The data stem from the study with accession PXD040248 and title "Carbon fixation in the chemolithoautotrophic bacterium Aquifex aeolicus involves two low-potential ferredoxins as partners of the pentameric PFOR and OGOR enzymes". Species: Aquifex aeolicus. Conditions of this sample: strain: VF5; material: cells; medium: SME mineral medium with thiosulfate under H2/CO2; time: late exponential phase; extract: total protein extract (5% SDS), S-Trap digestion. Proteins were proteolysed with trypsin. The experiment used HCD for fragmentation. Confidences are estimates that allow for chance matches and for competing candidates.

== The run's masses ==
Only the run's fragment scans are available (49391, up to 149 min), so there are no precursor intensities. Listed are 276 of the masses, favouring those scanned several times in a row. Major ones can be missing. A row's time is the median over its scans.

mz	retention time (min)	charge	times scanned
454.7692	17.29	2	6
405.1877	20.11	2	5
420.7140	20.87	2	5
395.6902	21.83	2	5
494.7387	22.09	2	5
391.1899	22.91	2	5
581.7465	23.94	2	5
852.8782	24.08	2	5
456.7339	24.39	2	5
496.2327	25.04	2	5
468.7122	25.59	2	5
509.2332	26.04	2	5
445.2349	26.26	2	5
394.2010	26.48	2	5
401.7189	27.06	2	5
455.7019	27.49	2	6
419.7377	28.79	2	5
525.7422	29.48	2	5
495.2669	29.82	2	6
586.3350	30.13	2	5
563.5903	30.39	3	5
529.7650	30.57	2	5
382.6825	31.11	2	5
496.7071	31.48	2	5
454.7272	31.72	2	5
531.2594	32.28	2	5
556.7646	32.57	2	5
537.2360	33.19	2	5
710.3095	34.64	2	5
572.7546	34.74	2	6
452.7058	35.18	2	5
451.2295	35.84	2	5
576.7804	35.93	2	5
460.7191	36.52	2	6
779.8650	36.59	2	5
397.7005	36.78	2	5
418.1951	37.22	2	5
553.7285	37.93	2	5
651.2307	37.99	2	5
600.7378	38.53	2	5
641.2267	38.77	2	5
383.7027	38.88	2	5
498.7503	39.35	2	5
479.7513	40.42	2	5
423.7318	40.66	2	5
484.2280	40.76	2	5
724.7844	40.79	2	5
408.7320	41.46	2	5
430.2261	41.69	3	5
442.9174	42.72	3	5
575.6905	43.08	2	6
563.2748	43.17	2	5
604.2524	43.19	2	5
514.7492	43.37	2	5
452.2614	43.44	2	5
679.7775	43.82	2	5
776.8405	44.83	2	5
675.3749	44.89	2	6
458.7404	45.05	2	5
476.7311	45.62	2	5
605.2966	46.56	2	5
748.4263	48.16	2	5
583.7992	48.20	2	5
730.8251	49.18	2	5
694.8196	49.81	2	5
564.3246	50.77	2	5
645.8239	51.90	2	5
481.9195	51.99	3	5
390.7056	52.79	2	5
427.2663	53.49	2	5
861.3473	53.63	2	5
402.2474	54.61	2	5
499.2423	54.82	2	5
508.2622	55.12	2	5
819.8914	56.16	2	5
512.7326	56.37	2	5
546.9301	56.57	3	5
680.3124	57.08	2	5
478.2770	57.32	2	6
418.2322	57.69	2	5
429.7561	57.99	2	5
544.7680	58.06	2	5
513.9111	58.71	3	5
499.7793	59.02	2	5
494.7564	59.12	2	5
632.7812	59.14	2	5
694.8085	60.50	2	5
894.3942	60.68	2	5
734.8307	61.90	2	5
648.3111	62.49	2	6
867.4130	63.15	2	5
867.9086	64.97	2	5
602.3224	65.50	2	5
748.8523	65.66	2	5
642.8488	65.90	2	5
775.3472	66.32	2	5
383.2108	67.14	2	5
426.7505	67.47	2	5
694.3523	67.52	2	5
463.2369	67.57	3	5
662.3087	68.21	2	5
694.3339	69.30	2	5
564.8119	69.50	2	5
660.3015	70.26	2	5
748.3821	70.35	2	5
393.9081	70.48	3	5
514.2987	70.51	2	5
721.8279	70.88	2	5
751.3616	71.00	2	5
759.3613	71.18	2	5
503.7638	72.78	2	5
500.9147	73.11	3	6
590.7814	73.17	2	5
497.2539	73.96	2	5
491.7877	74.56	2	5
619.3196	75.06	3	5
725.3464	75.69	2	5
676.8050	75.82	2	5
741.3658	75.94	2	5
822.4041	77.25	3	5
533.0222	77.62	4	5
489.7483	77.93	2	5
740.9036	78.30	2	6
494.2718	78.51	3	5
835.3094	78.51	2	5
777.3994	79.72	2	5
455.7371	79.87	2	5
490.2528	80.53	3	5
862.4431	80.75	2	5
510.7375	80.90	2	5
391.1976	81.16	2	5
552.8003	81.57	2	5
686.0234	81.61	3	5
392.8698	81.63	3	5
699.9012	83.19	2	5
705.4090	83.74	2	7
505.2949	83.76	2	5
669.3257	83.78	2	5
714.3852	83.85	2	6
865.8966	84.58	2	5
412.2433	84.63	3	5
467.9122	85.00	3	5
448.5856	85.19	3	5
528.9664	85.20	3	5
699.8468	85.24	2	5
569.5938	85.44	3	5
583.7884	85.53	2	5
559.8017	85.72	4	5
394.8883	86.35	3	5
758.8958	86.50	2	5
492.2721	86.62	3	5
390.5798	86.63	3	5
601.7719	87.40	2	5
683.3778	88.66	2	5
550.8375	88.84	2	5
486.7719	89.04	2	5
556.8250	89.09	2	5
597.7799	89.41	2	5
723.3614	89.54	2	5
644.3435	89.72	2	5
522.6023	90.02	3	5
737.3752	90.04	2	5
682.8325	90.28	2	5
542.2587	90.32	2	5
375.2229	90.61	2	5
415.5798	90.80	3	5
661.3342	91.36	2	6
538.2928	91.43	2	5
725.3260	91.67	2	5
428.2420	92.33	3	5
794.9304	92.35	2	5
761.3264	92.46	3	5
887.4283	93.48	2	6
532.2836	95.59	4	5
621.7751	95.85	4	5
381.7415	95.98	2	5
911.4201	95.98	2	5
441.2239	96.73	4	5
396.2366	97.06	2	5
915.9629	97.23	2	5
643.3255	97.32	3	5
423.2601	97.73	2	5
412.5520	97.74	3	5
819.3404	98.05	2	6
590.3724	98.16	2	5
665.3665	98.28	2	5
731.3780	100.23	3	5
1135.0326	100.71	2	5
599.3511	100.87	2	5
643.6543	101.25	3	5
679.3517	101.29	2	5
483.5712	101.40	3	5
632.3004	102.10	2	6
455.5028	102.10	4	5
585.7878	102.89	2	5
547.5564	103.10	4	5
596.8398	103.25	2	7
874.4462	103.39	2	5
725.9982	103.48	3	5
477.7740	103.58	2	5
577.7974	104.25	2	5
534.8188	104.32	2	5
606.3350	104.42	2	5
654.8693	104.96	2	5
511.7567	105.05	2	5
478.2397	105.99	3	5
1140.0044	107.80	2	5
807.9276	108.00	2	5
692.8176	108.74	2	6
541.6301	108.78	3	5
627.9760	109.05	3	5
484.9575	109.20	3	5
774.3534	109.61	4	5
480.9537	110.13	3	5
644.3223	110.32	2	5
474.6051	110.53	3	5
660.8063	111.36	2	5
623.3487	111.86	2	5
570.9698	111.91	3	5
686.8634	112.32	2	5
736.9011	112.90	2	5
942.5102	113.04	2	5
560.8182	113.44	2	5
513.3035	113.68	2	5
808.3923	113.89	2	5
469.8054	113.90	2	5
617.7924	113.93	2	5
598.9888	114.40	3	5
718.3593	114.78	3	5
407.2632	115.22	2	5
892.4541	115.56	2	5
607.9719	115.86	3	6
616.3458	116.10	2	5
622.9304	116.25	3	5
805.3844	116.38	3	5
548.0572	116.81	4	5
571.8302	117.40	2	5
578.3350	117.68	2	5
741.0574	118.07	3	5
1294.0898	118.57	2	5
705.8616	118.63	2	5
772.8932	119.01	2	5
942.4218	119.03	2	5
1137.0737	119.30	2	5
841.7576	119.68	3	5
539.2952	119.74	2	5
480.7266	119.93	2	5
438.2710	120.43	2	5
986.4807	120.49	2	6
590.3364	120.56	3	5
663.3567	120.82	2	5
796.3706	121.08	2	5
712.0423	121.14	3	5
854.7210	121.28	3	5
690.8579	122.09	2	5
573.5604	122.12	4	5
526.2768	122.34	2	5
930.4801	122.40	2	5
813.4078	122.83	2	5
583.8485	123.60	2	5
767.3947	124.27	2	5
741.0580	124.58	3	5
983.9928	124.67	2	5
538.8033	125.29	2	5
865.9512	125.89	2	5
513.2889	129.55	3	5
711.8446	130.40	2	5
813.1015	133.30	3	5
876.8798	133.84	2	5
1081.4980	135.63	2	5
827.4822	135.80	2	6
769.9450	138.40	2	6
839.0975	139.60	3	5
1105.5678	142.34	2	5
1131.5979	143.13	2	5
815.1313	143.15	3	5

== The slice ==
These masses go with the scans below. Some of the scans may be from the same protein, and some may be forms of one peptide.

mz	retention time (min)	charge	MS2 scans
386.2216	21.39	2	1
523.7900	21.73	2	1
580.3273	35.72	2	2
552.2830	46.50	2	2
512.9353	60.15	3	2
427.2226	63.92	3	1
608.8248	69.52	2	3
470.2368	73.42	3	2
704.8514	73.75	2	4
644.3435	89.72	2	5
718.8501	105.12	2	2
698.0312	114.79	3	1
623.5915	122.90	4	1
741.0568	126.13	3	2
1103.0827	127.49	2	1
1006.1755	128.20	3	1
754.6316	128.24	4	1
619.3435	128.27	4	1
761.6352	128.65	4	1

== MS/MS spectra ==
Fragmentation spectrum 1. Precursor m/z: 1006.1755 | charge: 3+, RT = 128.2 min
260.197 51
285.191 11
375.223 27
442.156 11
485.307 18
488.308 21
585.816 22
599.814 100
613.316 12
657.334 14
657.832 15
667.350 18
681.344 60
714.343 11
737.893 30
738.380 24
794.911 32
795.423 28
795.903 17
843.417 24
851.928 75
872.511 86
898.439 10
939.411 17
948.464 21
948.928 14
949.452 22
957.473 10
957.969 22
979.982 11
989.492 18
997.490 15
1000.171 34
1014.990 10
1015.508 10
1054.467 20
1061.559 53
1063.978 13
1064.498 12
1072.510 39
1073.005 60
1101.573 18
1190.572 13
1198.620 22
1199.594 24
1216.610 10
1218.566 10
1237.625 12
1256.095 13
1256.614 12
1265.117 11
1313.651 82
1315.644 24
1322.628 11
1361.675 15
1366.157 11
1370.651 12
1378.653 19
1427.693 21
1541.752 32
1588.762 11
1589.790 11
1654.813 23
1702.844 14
Annotated peaks: y2+ 260.197; y3+ 375.223; y4+ 488.308; y8+ 872.511; y10+ 1101.573; y11+ 1216.610; y12+ 1313.651; y12++ 657.334; y13+ 1427.693; y13++ 714.343; y14+ 1541.752; y15+ 1654.813; y24++ 1322.628; y25++ 1366.157; b3+ 285.191; b5+ 485.307; b10+ 948.464; b11+ 1061.559; b12+ 1198.620; b12++ 599.814; b13+ 1361.675; b13++ 681.344; b14++ 737.893; b15++ 794.911; b16+ 1702.844; b16++ 851.928; b18++ 957.969; b19++ 1014.990; b20++ 1072.510; b26++ 1378.653; y11-NH3+ 1199.594; b16-NH3++ 843.417; b18-NH3++ 949.452; b20-NH3++ 1063.978; b24-NH3++ 1256.095; precursor-NH3+++ 1000.171; internal PDND 442.156; internal PSSIID 613.316; y12++ isotope 657.832; b20++ isotope 1073.005
Leading candidate: KGVSIGGYGELHYINNPDNDPSSIIDLK at M+1
Match confidence: 99%
Other possibilities: n/a

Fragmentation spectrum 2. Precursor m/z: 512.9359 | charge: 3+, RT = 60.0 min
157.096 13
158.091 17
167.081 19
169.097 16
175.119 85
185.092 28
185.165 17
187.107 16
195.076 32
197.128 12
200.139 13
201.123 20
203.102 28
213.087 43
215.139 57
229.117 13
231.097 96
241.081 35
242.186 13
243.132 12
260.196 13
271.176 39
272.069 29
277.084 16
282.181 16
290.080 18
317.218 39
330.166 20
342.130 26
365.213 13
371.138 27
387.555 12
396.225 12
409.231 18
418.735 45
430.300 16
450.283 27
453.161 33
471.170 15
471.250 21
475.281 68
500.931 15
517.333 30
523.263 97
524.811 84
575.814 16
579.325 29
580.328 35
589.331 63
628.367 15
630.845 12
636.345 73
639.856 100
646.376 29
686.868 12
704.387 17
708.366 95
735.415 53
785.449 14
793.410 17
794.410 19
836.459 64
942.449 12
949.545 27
Annotated peaks: y3+ 450.283; y4+ 579.325; y5+ 708.366; y6+ 836.459; y6++ 418.735; y7+ 949.545; y7++ 475.281; y8++ 524.811; y9++ 589.331; y10++ 639.856; y9-H2O++ 580.328; y10-H2O++ 630.845; b2-H2O+ 241.081; b3-H2O+ 342.130; b4-H2O+ 471.170; a2+ 231.097; internal EV-CO 201.123; internal EV 229.117; internal LK 242.186; internal TEV 330.166
Leading candidate: EETEVLKEEFRK
Match confidence: 99%
Other possibilities: n/a

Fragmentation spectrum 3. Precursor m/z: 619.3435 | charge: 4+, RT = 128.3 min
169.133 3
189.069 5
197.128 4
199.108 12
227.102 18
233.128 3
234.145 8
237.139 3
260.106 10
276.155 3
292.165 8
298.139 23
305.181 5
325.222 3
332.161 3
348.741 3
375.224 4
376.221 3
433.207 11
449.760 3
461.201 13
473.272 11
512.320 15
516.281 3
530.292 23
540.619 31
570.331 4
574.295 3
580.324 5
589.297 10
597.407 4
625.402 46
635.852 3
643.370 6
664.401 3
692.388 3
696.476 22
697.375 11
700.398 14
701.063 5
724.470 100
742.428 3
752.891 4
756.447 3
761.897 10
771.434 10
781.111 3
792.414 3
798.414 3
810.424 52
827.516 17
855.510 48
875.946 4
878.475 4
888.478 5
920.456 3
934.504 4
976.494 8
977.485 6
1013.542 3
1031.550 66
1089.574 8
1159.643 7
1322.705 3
Annotated peaks: y2+ 234.145; y3+ 305.181; y4+ 376.221; y5+ 473.272; y5++ 237.139; y6+ 530.292; y7+ 643.370; y8+ 700.398; y9+ 771.434; y10+ 934.504; y11+ 1031.550; y11++ 516.281; y12+ 1159.643; y12++ 580.324; y13+ 1322.705; y14++ 697.375; y15++ 761.897; y16++ 810.424; y16+++ 540.619; y17++ 875.946; b4+ 512.320; b5+ 625.402; b6+ 724.470; b7+ 855.510; y11-H2O+ 1013.542; y15-H2O++ 752.891; a5+ 597.407; a6+ 696.476; a7+ 827.516; internal PE-CO 199.108; internal PE 227.102; internal YK 292.165; internal PEA 298.139; internal PYA 332.161; internal PEAY 461.201; internal PEAYK 589.297
Leading candidate: LRLEIVMPEAYKPYAGLGPAASK
Match confidence: 99%
Other possibilities: n/a
Probable second peptide in the scan: MGALPVKPELPHILGSDVSGVVEK, 4+, precursor 618.84. Ions: b2+ 189.069; b3+ 260.106; y2+ 276.155; y3+ 375.224; y10+ 976.494; y11+ 1089.574

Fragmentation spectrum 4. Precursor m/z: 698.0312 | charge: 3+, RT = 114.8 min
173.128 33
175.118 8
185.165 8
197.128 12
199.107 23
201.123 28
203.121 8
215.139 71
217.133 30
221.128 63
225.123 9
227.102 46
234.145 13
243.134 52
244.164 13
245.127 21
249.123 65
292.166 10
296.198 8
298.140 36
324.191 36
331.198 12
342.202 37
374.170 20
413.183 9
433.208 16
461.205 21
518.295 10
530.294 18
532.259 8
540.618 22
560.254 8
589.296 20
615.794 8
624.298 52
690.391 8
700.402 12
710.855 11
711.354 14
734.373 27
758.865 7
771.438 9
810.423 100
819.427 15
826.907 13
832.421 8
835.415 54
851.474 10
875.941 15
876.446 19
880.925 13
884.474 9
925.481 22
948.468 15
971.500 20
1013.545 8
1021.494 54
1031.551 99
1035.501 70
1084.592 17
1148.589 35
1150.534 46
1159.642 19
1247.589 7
Relative to scan 3, the neutral mass is about 382.27 Da lighter. Recurring here: that scan's y2+, y6+, y8+, y9+, y11+, y12+ and y17++. Shifted by that mass: that scan's b5+ to 243.134 (b2+ here), b6+ to 342.202 (b3+ here).
Annotated peaks: y2+ 234.145; y6+ 530.294; y8+ 700.402; y9+ 771.438; y11+ 1031.551; y12+ 1159.642; y17++ 875.941; y18++ 925.481; b2+ 243.134; b3+ 342.202; b15++ 810.423; y11-H2O+ 1013.545; b2-H2O+ 225.123; b3-H2O+ 324.191; a2+ 215.139; internal PEA 298.140; internal PEAY 461.205; internal PEAYK 589.296; y17++ isotope 876.446
Leading candidate: EIVMPEAYKPYAGLGPAASK
Match confidence: 90%
Other possibilities: n/a

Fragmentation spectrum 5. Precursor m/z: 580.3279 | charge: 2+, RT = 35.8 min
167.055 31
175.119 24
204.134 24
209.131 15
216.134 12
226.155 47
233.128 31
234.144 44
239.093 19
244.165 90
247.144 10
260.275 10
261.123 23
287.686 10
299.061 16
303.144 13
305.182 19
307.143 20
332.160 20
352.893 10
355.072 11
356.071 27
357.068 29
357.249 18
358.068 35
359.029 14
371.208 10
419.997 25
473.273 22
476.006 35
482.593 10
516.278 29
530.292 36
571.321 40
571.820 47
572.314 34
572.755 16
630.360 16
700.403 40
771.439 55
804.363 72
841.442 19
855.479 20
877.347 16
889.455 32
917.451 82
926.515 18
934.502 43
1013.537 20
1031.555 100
Compared with scan 4, this peptide measures about 932.43 Da lighter. Recurring here: that scan's y2+, y6+, y8+, y9+ and y11+.
Annotated peaks: y2+ 234.144; y3+ 305.182; y5+ 473.273; y6+ 530.292; y8+ 700.403; y9+ 771.439; y10+ 934.502; y11+ 1031.555; y11++ 516.278; b2+ 226.155; b6+ 630.360; b9+ 855.479; b10+ 926.515; b11+ 1013.537; y2-H2O+ 216.134; b2-NH3+ 209.131; b3-H2O+ 371.208; precursor-H2O++ 571.321; precursor-NH3++ 571.820; internal PY-CO 233.128; internal PY 261.123; internal PYA 332.160
Leading candidate: KPYAGLGPAASK
Match confidence: 99%
Other possibilities: n/a

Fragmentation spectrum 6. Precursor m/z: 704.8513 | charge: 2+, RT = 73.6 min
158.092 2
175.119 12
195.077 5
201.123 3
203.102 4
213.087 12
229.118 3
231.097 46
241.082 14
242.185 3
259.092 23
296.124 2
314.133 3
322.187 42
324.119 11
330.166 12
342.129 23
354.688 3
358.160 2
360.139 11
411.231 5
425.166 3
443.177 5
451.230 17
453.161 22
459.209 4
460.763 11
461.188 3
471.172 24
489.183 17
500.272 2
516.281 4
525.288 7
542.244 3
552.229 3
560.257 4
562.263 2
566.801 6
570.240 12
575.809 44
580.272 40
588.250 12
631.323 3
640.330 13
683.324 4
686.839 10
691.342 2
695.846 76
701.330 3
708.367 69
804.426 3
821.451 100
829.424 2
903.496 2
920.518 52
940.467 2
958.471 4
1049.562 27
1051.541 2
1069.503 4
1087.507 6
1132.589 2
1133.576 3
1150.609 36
Relative to scan 2, the neutral mass is about 128.10 Da lighter. Shifted by that mass, divided by the ion's charge: that scan's y3+ to 322.187 (y2+ here), y4+ to 451.230 (y3+ here), y5+ to 580.272 (y4+ here), y6+ to 708.367 (y5+ here), y6++ to 354.688 (y5++ here).
Annotated peaks: y1+ 175.119; y2+ 322.187; y3+ 451.230; y4+ 580.272; y5+ 708.367; y5++ 354.688; y6+ 821.451; y6++ 411.231; y7+ 920.518; y7++ 460.763; y8+ 1049.562; y8++ 525.288; y9+ 1150.609; y9++ 575.809; y10++ 640.330; b2+ 259.092; b3+ 360.139; b4+ 489.183; b5+ 588.250; b6+ 701.330; b7+ 829.424; b8+ 958.471; b9+ 1087.507; y1-NH3+ 158.092; y4-H2O+ 562.263; y5-NH3+ 691.342; y6-NH3+ 804.426; y7-NH3+ 903.496; y8-H2O++ 516.281; y9-H2O+ 1132.589; y9-NH3+ 1133.576; y9-H2O++ 566.801; y10-H2O++ 631.323; b2-H2O+ 241.082; b3-H2O+ 342.129; b4-H2O+ 471.172; b5-H2O+ 570.240; b6-H2O+ 683.324; b8-H2O+ 940.467; b9-H2O+ 1069.503; a2+ 231.097; a4+ 461.188; a5+ 560.257; precursor-H2O++ 695.846; internal EV-CO 201.123; internal EV 229.118; internal LK 242.185; internal TEV 330.166; internal ETEV 459.209; internal LKEE 500.272
Leading candidate: EETEVLKEEFR
Match confidence: 99%
Other possibilities: n/a

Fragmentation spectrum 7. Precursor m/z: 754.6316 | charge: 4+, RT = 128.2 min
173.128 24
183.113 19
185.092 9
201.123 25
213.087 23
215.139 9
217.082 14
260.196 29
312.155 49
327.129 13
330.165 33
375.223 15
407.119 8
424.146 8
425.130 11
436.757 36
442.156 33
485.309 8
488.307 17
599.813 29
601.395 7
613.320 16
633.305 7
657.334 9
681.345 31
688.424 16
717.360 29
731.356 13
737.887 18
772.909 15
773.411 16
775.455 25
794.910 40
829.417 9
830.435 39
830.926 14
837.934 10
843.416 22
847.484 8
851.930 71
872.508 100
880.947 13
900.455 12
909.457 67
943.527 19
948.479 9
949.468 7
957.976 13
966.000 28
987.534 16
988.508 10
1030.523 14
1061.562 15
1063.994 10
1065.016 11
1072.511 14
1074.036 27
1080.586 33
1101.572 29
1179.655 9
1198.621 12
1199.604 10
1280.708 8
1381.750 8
Annotated peaks: y2+ 260.196; y3+ 375.223; y4+ 488.307; y5+ 601.395; y6+ 688.424; y7+ 775.455; y8+ 872.508; y8++ 436.757; y9+ 987.534; y10+ 1101.572; y12++ 657.334; y16++ 909.457; b5+ 485.309; b10+ 948.479; b11+ 1061.562; b12+ 1198.621; b12++ 599.813; b13++ 681.345; b14++ 737.887; b15++ 794.910; b16++ 851.930; b17++ 900.455; b18++ 957.976; b20++ 1072.511; b20-NH3++ 1063.994; internal SI-CO 173.128; internal SI-H2O 183.113; internal PS 185.092; internal SI 201.123; internal PD 213.087; internal NPD 327.129; internal PDND 442.156; internal PSSIID 613.320
Leading candidate: KGVSIGGYGELHYINNPDNDPSSIIDLK
Match confidence: 99%
Other possibilities: n/a

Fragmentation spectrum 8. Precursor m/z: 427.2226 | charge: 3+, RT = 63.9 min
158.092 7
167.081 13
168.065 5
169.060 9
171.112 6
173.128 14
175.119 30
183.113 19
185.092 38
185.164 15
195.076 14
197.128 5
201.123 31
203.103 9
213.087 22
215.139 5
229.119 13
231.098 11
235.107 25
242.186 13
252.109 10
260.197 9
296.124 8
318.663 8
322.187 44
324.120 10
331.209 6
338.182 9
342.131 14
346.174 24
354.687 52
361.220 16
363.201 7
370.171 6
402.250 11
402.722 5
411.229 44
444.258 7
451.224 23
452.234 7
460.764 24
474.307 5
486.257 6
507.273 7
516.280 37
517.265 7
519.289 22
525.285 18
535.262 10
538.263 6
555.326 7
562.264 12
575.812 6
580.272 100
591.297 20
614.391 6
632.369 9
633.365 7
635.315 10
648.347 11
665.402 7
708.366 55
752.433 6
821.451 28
Relative to scan 6, this peptide measures about 129.04 Da lighter. Recurring here: that scan's y4+, y5+, y5++, y6+, y6++, y7++, y8++ and y9++. Moved by the same mass: that scan's b3+ to 231.098 (b2+ here).
Annotated peaks: y1+ 175.119; y2+ 322.187; y4+ 580.272; y5+ 708.366; y5++ 354.687; y6+ 821.451; y6++ 411.229; y7++ 460.764; y8++ 525.285; y9++ 575.812; b2+ 231.098; y1-NH3+ 158.092; y4-H2O+ 562.264; y5-NH3++ 346.174; y8-H2O++ 516.280; b2-H2O+ 213.087; b3-H2O+ 342.131; a2+ 203.103; internal EV-CO 201.123; internal EV 229.119; internal LK 242.186
Leading candidate: ETEVLKEEFR
Match confidence: 99%
Other possibilities: n/a

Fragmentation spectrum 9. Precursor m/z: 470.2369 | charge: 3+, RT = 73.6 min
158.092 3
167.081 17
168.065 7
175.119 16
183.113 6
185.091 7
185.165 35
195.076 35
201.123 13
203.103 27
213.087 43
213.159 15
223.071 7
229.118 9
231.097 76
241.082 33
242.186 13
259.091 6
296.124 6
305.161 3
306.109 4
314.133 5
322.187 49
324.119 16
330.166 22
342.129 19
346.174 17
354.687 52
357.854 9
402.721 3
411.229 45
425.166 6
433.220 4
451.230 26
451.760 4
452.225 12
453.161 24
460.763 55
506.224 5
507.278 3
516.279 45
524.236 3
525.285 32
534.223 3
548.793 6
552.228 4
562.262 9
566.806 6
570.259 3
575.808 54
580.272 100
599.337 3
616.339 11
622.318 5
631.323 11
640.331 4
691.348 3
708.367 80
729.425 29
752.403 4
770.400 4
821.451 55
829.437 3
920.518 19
Same neutral mass as scan 6, at another charge and at about the same time. The peaks in common include that scan's y5++, y6+, y6++, y7+, y7++, y8++, y9++ and y10++.
Annotated peaks: y1+ 175.119; y2+ 322.187; y3+ 451.230; y4+ 580.272; y5+ 708.367; y5++ 354.687; y6+ 821.451; y6++ 411.229; y7+ 920.518; y7++ 460.763; y8++ 525.285; y9++ 575.808; y10++ 640.331; b2+ 259.091; b7+ 829.437; y1-NH3+ 158.092; y2-NH3+ 305.161; y3-H2O+ 433.220; y4-H2O+ 562.262; y5-NH3++ 346.174; y7-H2O++ 451.760; y8-H2O++ 516.279; y9-H2O++ 566.806; y10-H2O++ 631.323; b2-H2O+ 241.082; b3-H2O+ 342.129; a2+ 231.097; internal VL-CO 185.165; internal EV-CO 201.123; internal VL 213.159; internal EV 229.118; internal LK 242.186; internal TEV 330.166
Leading candidate: EETEVLKEEFR
Match confidence: 99%
Other possibilities: n/a

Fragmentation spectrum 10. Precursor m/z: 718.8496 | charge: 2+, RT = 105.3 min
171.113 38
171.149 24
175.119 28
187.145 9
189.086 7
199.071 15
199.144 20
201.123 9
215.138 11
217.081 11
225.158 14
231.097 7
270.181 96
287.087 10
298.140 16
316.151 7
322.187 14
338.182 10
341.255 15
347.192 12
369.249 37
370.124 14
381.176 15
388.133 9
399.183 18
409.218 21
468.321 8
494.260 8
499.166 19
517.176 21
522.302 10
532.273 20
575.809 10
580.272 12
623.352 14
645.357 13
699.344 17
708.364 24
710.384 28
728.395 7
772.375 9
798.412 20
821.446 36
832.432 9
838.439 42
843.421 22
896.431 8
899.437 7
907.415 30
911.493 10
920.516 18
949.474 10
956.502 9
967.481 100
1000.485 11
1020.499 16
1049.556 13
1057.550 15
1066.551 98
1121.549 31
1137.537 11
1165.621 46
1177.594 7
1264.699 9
Compared with scan 9, this peptide measures about 28.00 Da heavier. Recurring here: that scan's y1+, y2+, y4+, y5+, y6+, y7+ and y9++. Shifted by that mass: scan 9's b2+ to 287.087.
Annotated peaks: y1+ 175.119; y2+ 322.187; y4+ 580.272; y5+ 708.364; y6+ 821.446; y7+ 920.516; y8+ 1049.556; y9++ 575.809; b2+ 287.087; b3+ 388.133; b4+ 517.176; b3-H2O+ 370.124; b4-H2O+ 499.166
Leading candidate: (+27.99)-EETEVLKEEFR
Match confidence: 70%
Other possibilities: n/a

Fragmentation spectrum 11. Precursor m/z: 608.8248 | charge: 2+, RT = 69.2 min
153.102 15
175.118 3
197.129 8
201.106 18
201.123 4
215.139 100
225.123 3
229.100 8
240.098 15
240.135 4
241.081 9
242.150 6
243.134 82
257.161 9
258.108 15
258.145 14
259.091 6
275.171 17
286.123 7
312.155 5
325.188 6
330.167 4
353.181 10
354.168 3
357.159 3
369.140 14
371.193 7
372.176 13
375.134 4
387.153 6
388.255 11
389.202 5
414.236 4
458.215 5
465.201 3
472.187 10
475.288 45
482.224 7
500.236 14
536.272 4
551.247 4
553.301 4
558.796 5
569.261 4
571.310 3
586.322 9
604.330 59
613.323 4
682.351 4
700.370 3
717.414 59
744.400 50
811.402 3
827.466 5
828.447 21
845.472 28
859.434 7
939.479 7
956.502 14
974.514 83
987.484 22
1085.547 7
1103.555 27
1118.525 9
Annotated peaks: y2+ 275.171; y3+ 388.255; y4+ 475.288; y5+ 604.330; y6+ 717.414; y7+ 845.472; y8+ 974.514; y9+ 1103.555; b2+ 243.134; b3+ 372.176; b4+ 500.236; b5+ 613.323; y2-H2O+ 257.161; y2-NH3+ 258.145; y5-H2O+ 586.322; y7-H2O+ 827.466; y7-NH3+ 828.447; y7-H2O++ 414.236; y8-H2O+ 956.502; y9-H2O+ 1085.547; b2-H2O+ 225.123; b3-H2O+ 354.168; b4-H2O+ 482.224; a2+ 215.139; internal SL 201.123; internal EQ-H2O 240.098; internal EE-H2O 241.081; internal QI 242.150; internal EQ 258.108; internal EE 259.091; internal IES-H2O 312.155; internal IES 330.167; internal EQI-H2O 353.181; internal EEQ-H2O 369.140; internal EQI 371.193; internal EEQ 387.153
Leading candidate: LEEQIESLQK
Match confidence: 99%
Other possibilities: n/a

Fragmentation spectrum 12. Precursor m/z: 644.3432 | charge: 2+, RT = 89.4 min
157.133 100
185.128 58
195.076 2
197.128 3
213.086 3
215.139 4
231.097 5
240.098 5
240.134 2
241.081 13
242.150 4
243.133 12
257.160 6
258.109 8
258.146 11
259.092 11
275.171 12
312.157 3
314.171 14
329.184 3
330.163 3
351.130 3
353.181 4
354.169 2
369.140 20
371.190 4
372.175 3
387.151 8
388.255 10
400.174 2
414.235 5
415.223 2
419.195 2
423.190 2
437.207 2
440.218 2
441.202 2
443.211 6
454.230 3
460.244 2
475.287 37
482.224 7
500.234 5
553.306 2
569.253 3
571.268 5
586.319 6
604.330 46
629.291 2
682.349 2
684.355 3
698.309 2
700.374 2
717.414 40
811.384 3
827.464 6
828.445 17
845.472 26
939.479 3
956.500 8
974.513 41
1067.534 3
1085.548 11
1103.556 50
Against scan 11, the neutral mass is about 71.04 Da heavier. Shared peaks include that scan's y2+, y3+, y4+, y5+, y6+, y7+, y8+ and y9+. Shifted by that mass: that scan's b2+ to 314.171 (b3+ here), b3+ to 443.211 (b4+ here), b4+ to 571.268 (b5+ here), b5+ to 684.355 (b6+ here).
Annotated peaks: y2+ 275.171; y3+ 388.255; y4+ 475.287; y5+ 604.330; y6+ 717.414; y7+ 845.472; y8+ 974.513; y9+ 1103.556; b2+ 185.128; b3+ 314.171; b4+ 443.211; b5+ 571.268; b6+ 684.355; y2-H2O+ 257.160; y2-NH3+ 258.146; y5-H2O+ 586.319; y7-H2O+ 827.464; y7-NH3+ 828.445; y7-H2O++ 414.235; y8-H2O+ 956.500; y9-H2O+ 1085.548; a2+ 157.133; internal LE-CO 215.139; internal EE-CO 231.097; internal EQ-H2O 240.098; internal EE-H2O 241.081; internal QI 242.150; internal LE 243.133; internal EQ 258.109; internal EE 259.092; internal IES-H2O 312.157; internal SLQ 329.184; internal IES 330.163; internal EQI-H2O 353.181; internal EEQ-H2O 369.140; internal EQI 371.190; internal LEE 372.175; internal EEQ 387.151; internal LEEQ 500.234
Leading candidate: ALEEQIESLQK
Match confidence: 99%
Other possibilities: n/a

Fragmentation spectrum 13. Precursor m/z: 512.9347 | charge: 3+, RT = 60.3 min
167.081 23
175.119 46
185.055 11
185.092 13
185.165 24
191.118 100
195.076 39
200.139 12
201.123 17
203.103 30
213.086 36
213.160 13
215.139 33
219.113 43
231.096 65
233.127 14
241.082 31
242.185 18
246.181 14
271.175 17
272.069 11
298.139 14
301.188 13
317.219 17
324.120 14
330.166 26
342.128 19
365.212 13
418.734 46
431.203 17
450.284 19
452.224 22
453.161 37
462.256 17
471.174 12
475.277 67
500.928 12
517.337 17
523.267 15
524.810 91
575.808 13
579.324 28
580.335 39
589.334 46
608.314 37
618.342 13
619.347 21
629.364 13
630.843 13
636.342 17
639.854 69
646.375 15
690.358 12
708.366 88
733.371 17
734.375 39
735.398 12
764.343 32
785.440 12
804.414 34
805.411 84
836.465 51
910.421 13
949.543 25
The same precursor as scan 2 and at about the same time. Recurring here: that scan's y5+, y6+, y6++, y7+, y7++, y8++, y9++ and y10++.
Annotated peaks: y3+ 450.284; y4+ 579.324; y5+ 708.366; y6+ 836.465; y6++ 418.734; y7+ 949.543; y7++ 475.277; y8++ 524.810; y9++ 589.334; y10++ 639.854; y5-H2O+ 690.358; y10-H2O++ 630.843; b2-H2O+ 241.082; b3-H2O+ 342.128; b4-H2O+ 471.174; a2+ 231.096; internal TEV 330.166
Leading candidate: EETEVLKEEFRK
Match confidence: 99%
Other possibilities: n/a

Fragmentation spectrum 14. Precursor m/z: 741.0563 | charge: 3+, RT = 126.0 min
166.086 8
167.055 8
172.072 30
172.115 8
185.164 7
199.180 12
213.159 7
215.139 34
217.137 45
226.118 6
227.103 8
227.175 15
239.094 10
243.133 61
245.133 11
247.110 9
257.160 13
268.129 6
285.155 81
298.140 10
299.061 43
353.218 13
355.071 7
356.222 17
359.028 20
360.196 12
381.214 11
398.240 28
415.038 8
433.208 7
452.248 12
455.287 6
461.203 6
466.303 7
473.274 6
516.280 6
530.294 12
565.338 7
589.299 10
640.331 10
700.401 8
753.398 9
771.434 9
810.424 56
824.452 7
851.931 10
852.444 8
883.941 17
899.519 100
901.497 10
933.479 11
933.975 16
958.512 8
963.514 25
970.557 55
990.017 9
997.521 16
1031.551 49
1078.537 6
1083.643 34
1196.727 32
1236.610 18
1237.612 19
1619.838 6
Against scan 4, the neutral mass is about 129.08 Da heavier. Recurring here: that scan's y6+, y8+, y9+ and y11+. Moved by the same mass, divided by the ion's charge: scan 4's y18++ to 990.017 (y19++ here).
Annotated peaks: y5+ 473.274; y6+ 530.294; y8+ 700.401; y9+ 771.434; y11+ 1031.551; y11++ 516.280; y16+ 1619.838; y16++ 810.424; y17++ 883.941; y18++ 933.479; y19++ 990.017; b2+ 243.133; b3+ 356.222; b4+ 455.287; a2+ 215.139; internal GPA 226.118; internal PEA 298.140; internal IVM(+15.99) 360.196; internal PEAY 461.203; internal PEAYK 589.299; y18++ isotope 933.975
Leading candidate: LEIVM(+15.99)PEAYKPYAGLGPAASK
Match confidence: 90%
Other possibilities: n/a
Probable second peptide in the scan: NGILLAPATAEVALK, 2+, precursor 740.94. Ions: b2+ 172.072; b3+ 285.155; b4+ 398.240; y9+ 899.519; y10+ 970.557; y11+ 1083.643; y12+ 1196.727

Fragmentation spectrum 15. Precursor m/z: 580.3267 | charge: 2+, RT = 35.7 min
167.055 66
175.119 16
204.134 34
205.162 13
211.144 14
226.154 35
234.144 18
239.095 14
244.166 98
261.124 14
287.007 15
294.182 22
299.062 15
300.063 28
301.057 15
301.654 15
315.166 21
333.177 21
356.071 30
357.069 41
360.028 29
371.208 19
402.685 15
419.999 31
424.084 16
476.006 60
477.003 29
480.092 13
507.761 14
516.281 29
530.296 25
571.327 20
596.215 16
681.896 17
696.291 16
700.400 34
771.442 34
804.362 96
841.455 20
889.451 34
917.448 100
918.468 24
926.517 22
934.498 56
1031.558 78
Same precursor as scan 5 and at about the same time. Recurring here: that scan's b10+, y2+, y6+, y8+, y9+, y10+, y11+ and y11++.
Annotated peaks: y2+ 234.144; y6+ 530.296; y8+ 700.400; y9+ 771.442; y10+ 934.498; y11+ 1031.558; y11++ 516.281; b2+ 226.154; b10+ 926.517; y11-NH3++ 507.761; b3-H2O+ 371.208; precursor-H2O++ 571.327
Leading candidate: KPYAGLGPAASK
Match confidence: 99%
Other possibilities: n/a

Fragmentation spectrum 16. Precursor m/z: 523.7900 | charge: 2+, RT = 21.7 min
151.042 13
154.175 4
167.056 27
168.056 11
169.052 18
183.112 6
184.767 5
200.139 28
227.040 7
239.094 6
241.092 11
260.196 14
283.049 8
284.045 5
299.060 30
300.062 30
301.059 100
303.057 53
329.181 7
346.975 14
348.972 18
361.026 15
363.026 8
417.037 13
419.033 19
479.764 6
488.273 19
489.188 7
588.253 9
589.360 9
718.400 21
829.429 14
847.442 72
Annotated peaks: y2+ 260.196; y5+ 589.360; y6+ 718.400; y7+ 847.442; y8++ 488.273; b2+ 200.139; b3+ 329.181; y7-H2O+ 829.429; y8-NH3++ 479.764; b2-NH3+ 183.112
Leading candidate: AKEETEVLK
Match confidence: 99%
Other possibilities: n/a

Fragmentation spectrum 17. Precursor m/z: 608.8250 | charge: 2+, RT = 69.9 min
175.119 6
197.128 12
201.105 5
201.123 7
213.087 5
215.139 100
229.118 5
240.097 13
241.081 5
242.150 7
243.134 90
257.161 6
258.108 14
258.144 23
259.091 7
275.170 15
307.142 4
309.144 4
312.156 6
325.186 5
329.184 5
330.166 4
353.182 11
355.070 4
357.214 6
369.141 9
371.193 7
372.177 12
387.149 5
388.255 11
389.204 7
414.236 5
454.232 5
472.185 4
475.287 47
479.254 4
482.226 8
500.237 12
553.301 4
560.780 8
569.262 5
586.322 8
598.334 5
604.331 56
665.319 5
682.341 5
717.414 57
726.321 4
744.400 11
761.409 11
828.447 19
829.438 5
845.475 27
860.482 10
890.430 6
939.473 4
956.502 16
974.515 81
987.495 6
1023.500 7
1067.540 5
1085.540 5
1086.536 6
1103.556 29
The same precursor as scan 11. Recurring here: that scan's y2+, y3+, y4+, y5+, y6+, y7+, y8+ and y9+.
Annotated peaks: y2+ 275.170; y3+ 388.255; y4+ 475.287; y5+ 604.331; y6+ 717.414; y7+ 845.475; y8+ 974.515; y9+ 1103.556; b2+ 243.134; b3+ 372.177; b4+ 500.237; y2-H2O+ 257.161; y2-NH3+ 258.144; y5-H2O+ 586.322; y7-NH3+ 828.447; y7-H2O++ 414.236; y8-H2O+ 956.502; y9-H2O+ 1085.540; y9-NH3+ 1086.536; b4-H2O+ 482.226; a2+ 215.139; internal SL 201.123; internal EQ-H2O 240.097; internal EE-H2O 241.081; internal QI 242.150; internal EQ 258.108; internal EE 259.091; internal IES-H2O 312.156; internal SLQ 329.184; internal IES 330.166; internal EQI-H2O 353.182; internal EEQ-H2O 369.141; internal EQI 371.193; internal EEQ 387.149
Leading candidate: LEEQIESLQK
Match confidence: 99%
Other possibilities: n/a

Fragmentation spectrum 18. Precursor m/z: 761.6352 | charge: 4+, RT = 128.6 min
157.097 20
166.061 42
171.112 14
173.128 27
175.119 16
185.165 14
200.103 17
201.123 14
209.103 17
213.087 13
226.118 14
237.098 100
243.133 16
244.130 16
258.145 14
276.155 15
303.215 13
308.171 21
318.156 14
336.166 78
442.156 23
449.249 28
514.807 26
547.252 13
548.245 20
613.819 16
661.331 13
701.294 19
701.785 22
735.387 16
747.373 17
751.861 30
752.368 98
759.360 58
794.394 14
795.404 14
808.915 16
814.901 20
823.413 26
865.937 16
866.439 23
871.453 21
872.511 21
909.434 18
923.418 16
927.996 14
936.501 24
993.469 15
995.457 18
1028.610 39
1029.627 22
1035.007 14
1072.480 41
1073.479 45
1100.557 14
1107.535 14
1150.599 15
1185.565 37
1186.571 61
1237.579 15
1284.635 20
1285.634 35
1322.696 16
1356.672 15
Annotated peaks: y1+ 175.119; y2+ 303.215; y9+ 1028.610; y9++ 514.807; y13++ 735.387; b2+ 157.097; b3+ 244.130; b3-H2O+ 226.118
Leading candidate: GVSIGGYGELHYINNPDNDPSSIIDLKR
Match confidence: 60%
Other possibilities: n/a

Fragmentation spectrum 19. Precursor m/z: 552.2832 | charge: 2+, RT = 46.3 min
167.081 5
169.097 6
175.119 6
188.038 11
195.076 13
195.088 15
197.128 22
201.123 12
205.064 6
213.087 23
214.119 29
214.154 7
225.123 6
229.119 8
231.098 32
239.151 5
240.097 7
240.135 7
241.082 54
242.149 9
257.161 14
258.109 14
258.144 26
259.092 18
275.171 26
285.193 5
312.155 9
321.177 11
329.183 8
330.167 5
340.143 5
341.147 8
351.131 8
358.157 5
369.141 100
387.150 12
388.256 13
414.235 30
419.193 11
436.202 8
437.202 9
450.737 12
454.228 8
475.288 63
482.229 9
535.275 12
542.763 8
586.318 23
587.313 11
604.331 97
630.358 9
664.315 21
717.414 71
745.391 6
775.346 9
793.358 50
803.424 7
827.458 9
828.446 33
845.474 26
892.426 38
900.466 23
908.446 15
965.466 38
Compared with scan 11, the neutral mass is about 113.08 Da lighter. Shared peaks include scan 11's y2+, y3+, y4+, y5+, y6+ and y7+. Shifted by that mass: scan 11's b3+ to 259.092 (b2+ here), b4+ to 387.150 (b3+ here).
Annotated peaks: y2+ 275.171; y3+ 388.256; y4+ 475.288; y5+ 604.331; y6+ 717.414; y7+ 845.474; b2+ 259.092; b3+ 387.150; y2-H2O+ 257.161; y2-NH3+ 258.144; y5-H2O+ 586.318; y7-H2O+ 827.458; y7-NH3+ 828.446; y7-H2O++ 414.235; b2-H2O+ 241.082; b3-H2O+ 369.141; b4-H2O+ 482.229; a2+ 231.098; internal SL 201.123; internal QI-CO 214.154; internal EQ-H2O 240.097; internal QI 242.149; internal EQ 258.109; internal IES-H2O 312.155; internal SLQ 329.183; internal IES 330.167
Leading candidate: EEQIESLQK
Match confidence: 99%
Other possibilities: n/a

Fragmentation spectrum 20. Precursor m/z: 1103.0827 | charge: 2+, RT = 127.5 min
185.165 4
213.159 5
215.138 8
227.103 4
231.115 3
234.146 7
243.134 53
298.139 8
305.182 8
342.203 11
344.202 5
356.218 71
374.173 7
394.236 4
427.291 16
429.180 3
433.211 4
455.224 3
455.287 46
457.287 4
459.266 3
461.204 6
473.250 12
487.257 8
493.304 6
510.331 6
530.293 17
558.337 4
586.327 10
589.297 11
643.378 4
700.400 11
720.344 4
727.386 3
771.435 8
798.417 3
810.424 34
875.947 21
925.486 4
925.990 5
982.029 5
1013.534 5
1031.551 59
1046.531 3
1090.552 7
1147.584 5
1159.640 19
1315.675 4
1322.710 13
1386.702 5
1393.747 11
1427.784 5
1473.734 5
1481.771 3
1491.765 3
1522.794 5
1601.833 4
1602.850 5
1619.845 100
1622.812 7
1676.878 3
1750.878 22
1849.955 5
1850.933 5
Compared with scan 14, the neutral mass is about 16.00 Da lighter. The peaks in common include scan 14's b3+, b4+, y6+, y8+, y9+, y11+, y16+ and y16++. Shifted by that mass, divided by the ion's charge: scan 14's y17++ to 875.947, y18++ to 925.486, y19++ to 982.029.
Annotated peaks: y2+ 234.146; y3+ 305.182; y6+ 530.293; y7+ 643.378; y8+ 700.400; y9+ 771.435; y11+ 1031.551; y12+ 1159.640; y13+ 1322.710; y14+ 1393.747; y15+ 1522.794; y16+ 1619.845; y16++ 810.424; y17+ 1750.878; y17++ 875.947; y18+ 1849.955; y18++ 925.486; y19++ 982.029; b2+ 243.134; b3+ 356.218; b4+ 455.287; b5+ 586.327; b9+ 1046.531; y11-H2O+ 1013.534; y16-H2O+ 1601.833; a2+ 215.138; a4+ 427.291; internal IV-CO 185.165; internal IV 213.159; internal PE 227.103; internal VM 231.115; internal PEA 298.139; internal EIV 342.203; internal IVM 344.202; internal MPEA 429.180; internal PEAY 461.204; internal PEAYK 589.297; y18++ isotope 925.990
Leading candidate: LEIVMPEAYKPYAGLGPAASK
Match confidence: 99%
Other possibilities: n/a

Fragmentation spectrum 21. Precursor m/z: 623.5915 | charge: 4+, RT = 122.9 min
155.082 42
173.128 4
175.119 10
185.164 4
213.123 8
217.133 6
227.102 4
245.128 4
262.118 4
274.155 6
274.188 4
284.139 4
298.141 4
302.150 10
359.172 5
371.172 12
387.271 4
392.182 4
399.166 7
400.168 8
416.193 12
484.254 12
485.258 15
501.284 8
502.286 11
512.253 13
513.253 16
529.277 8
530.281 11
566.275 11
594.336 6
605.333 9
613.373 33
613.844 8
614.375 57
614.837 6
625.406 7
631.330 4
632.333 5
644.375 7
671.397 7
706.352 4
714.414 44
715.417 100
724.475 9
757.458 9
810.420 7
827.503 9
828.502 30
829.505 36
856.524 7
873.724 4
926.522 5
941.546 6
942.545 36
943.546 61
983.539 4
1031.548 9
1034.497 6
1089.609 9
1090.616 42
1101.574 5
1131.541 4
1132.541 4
Annotated peaks: no ion series assigned
Leading candidate: no confident match

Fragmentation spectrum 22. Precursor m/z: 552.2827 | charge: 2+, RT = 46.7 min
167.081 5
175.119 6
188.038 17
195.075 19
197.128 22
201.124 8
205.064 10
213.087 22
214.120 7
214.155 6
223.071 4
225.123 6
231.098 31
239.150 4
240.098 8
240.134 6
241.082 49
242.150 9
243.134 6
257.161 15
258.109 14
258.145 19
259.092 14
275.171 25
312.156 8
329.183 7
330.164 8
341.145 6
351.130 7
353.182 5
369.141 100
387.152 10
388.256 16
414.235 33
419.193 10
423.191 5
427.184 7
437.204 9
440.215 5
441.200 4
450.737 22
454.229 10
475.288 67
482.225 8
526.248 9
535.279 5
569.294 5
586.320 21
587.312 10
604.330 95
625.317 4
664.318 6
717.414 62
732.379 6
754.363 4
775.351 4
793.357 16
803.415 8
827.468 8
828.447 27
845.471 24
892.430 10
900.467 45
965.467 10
The same precursor as scan 19 and at about the same time. Shared peaks include scan 19's b2+, b3+, y2+, y3+, y4+, y5+, y6+ and y7+.
Annotated peaks: y2+ 275.171; y3+ 388.256; y4+ 475.288; y5+ 604.330; y6+ 717.414; y7+ 845.471; b2+ 259.092; b3+ 387.152; y2-H2O+ 257.161; y2-NH3+ 258.145; y5-H2O+ 586.320; y7-H2O+ 827.468; y7-NH3+ 828.447; y7-H2O++ 414.235; b2-H2O+ 241.082; b3-H2O+ 369.141; b4-H2O+ 482.225; a2+ 231.098; internal SL 201.124; internal QI-CO 214.155; internal IE-H2O 225.123; internal EQ-H2O 240.098; internal QI 242.150; internal IE 243.134; internal EQ 258.109; internal IES-H2O 312.156; internal SLQ 329.183; internal IES 330.164
Leading candidate: EEQIESLQK
Match confidence: 99%
Other possibilities: n/a

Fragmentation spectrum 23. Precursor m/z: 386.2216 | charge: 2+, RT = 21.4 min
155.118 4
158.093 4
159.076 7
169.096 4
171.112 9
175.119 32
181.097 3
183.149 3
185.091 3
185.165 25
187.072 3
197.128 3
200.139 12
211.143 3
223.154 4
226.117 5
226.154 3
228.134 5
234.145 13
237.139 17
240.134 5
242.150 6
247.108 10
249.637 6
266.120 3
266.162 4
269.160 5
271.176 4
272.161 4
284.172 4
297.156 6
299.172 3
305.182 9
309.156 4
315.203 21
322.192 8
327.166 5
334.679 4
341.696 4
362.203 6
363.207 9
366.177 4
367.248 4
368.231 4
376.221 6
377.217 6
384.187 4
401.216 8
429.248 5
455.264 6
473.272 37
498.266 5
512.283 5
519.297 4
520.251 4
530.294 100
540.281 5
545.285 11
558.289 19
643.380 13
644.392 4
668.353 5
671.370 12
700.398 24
Against scan 15, this peptide measures about 388.21 Da lighter. Recurring here: scan 15's y2+, y6+ and y8+.
Annotated peaks: y2+ 234.145; y3+ 305.182; y4+ 376.221; y5+ 473.272; y5++ 237.139; y6+ 530.294; y7+ 643.380; y7++ 322.192; y8+ 700.398; b3+ 242.150; b4+ 299.172; y5-H2O+ 455.264; y5-H2O++ 228.134; y6-H2O+ 512.283; y8-H2O++ 341.696; a4+ 271.176; precursor-H2O++ 377.217; internal AS 159.076; internal PA 169.096; internal GL 171.112; internal GPA 226.117; internal PAA 240.134; internal GPAA 297.156; internal PAAS 327.166
Leading candidate: AGLGPAASK
Match confidence: 99%
Other possibilities: n/a

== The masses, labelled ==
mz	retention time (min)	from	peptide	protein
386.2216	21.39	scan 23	AGLGPAASK	aq_1259
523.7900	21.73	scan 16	AKEETEVLK	aq_1259
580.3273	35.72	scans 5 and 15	KPYAGLGPAASK	aq_1259
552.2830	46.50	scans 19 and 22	EEQIESLQK	aq_1259
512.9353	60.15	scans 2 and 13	EETEVLKEEFRK	aq_1259
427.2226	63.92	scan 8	ETEVLKEEFR	aq_1259
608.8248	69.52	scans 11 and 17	LEEQIESLQK	aq_1259
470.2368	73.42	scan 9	EETEVLKEEFR	aq_1259
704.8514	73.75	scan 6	EETEVLKEEFR	aq_1259
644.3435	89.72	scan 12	ALEEQIESLQK	aq_1259
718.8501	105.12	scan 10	(+27.99)-EETEVLKEEFR (uncertain)	aq_1259, if the peptide is right
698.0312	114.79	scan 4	EIVMPEAYKPYAGLGPAASK	aq_1259
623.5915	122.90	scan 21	unassigned	-
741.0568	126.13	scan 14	LEIVM(+15.99)PEAYKPYAGLGPAASK	aq_1259
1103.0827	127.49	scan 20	LEIVMPEAYKPYAGLGPAASK	aq_1259
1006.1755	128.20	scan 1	KGVSIGGYGELHYINNPDNDPSSIIDLK at M+1	aq_1259
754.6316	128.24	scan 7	KGVSIGGYGELHYINNPDNDPSSIIDLK	aq_1259
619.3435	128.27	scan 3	LRLEIVMPEAYKPYAGLGPAASK	aq_1259
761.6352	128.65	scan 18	GVSIGGYGELHYINNPDNDPSSIIDLKR (uncertain)	aq_1259, if the peptide is right

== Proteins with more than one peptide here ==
- Scans 1, 2, 3, 4, 5, 6, 7, 8, 9, 11, 12, 13, 14, 15, 16, 17, 19, 20, 22 and 23: 13 peptides of Uncharacterized protein aq_1259 (aq_1259, O67300). These scans cover residues 27-37, 45-81 and 87-114 of its 436 residues. Scans 10 and 18 may belong here too.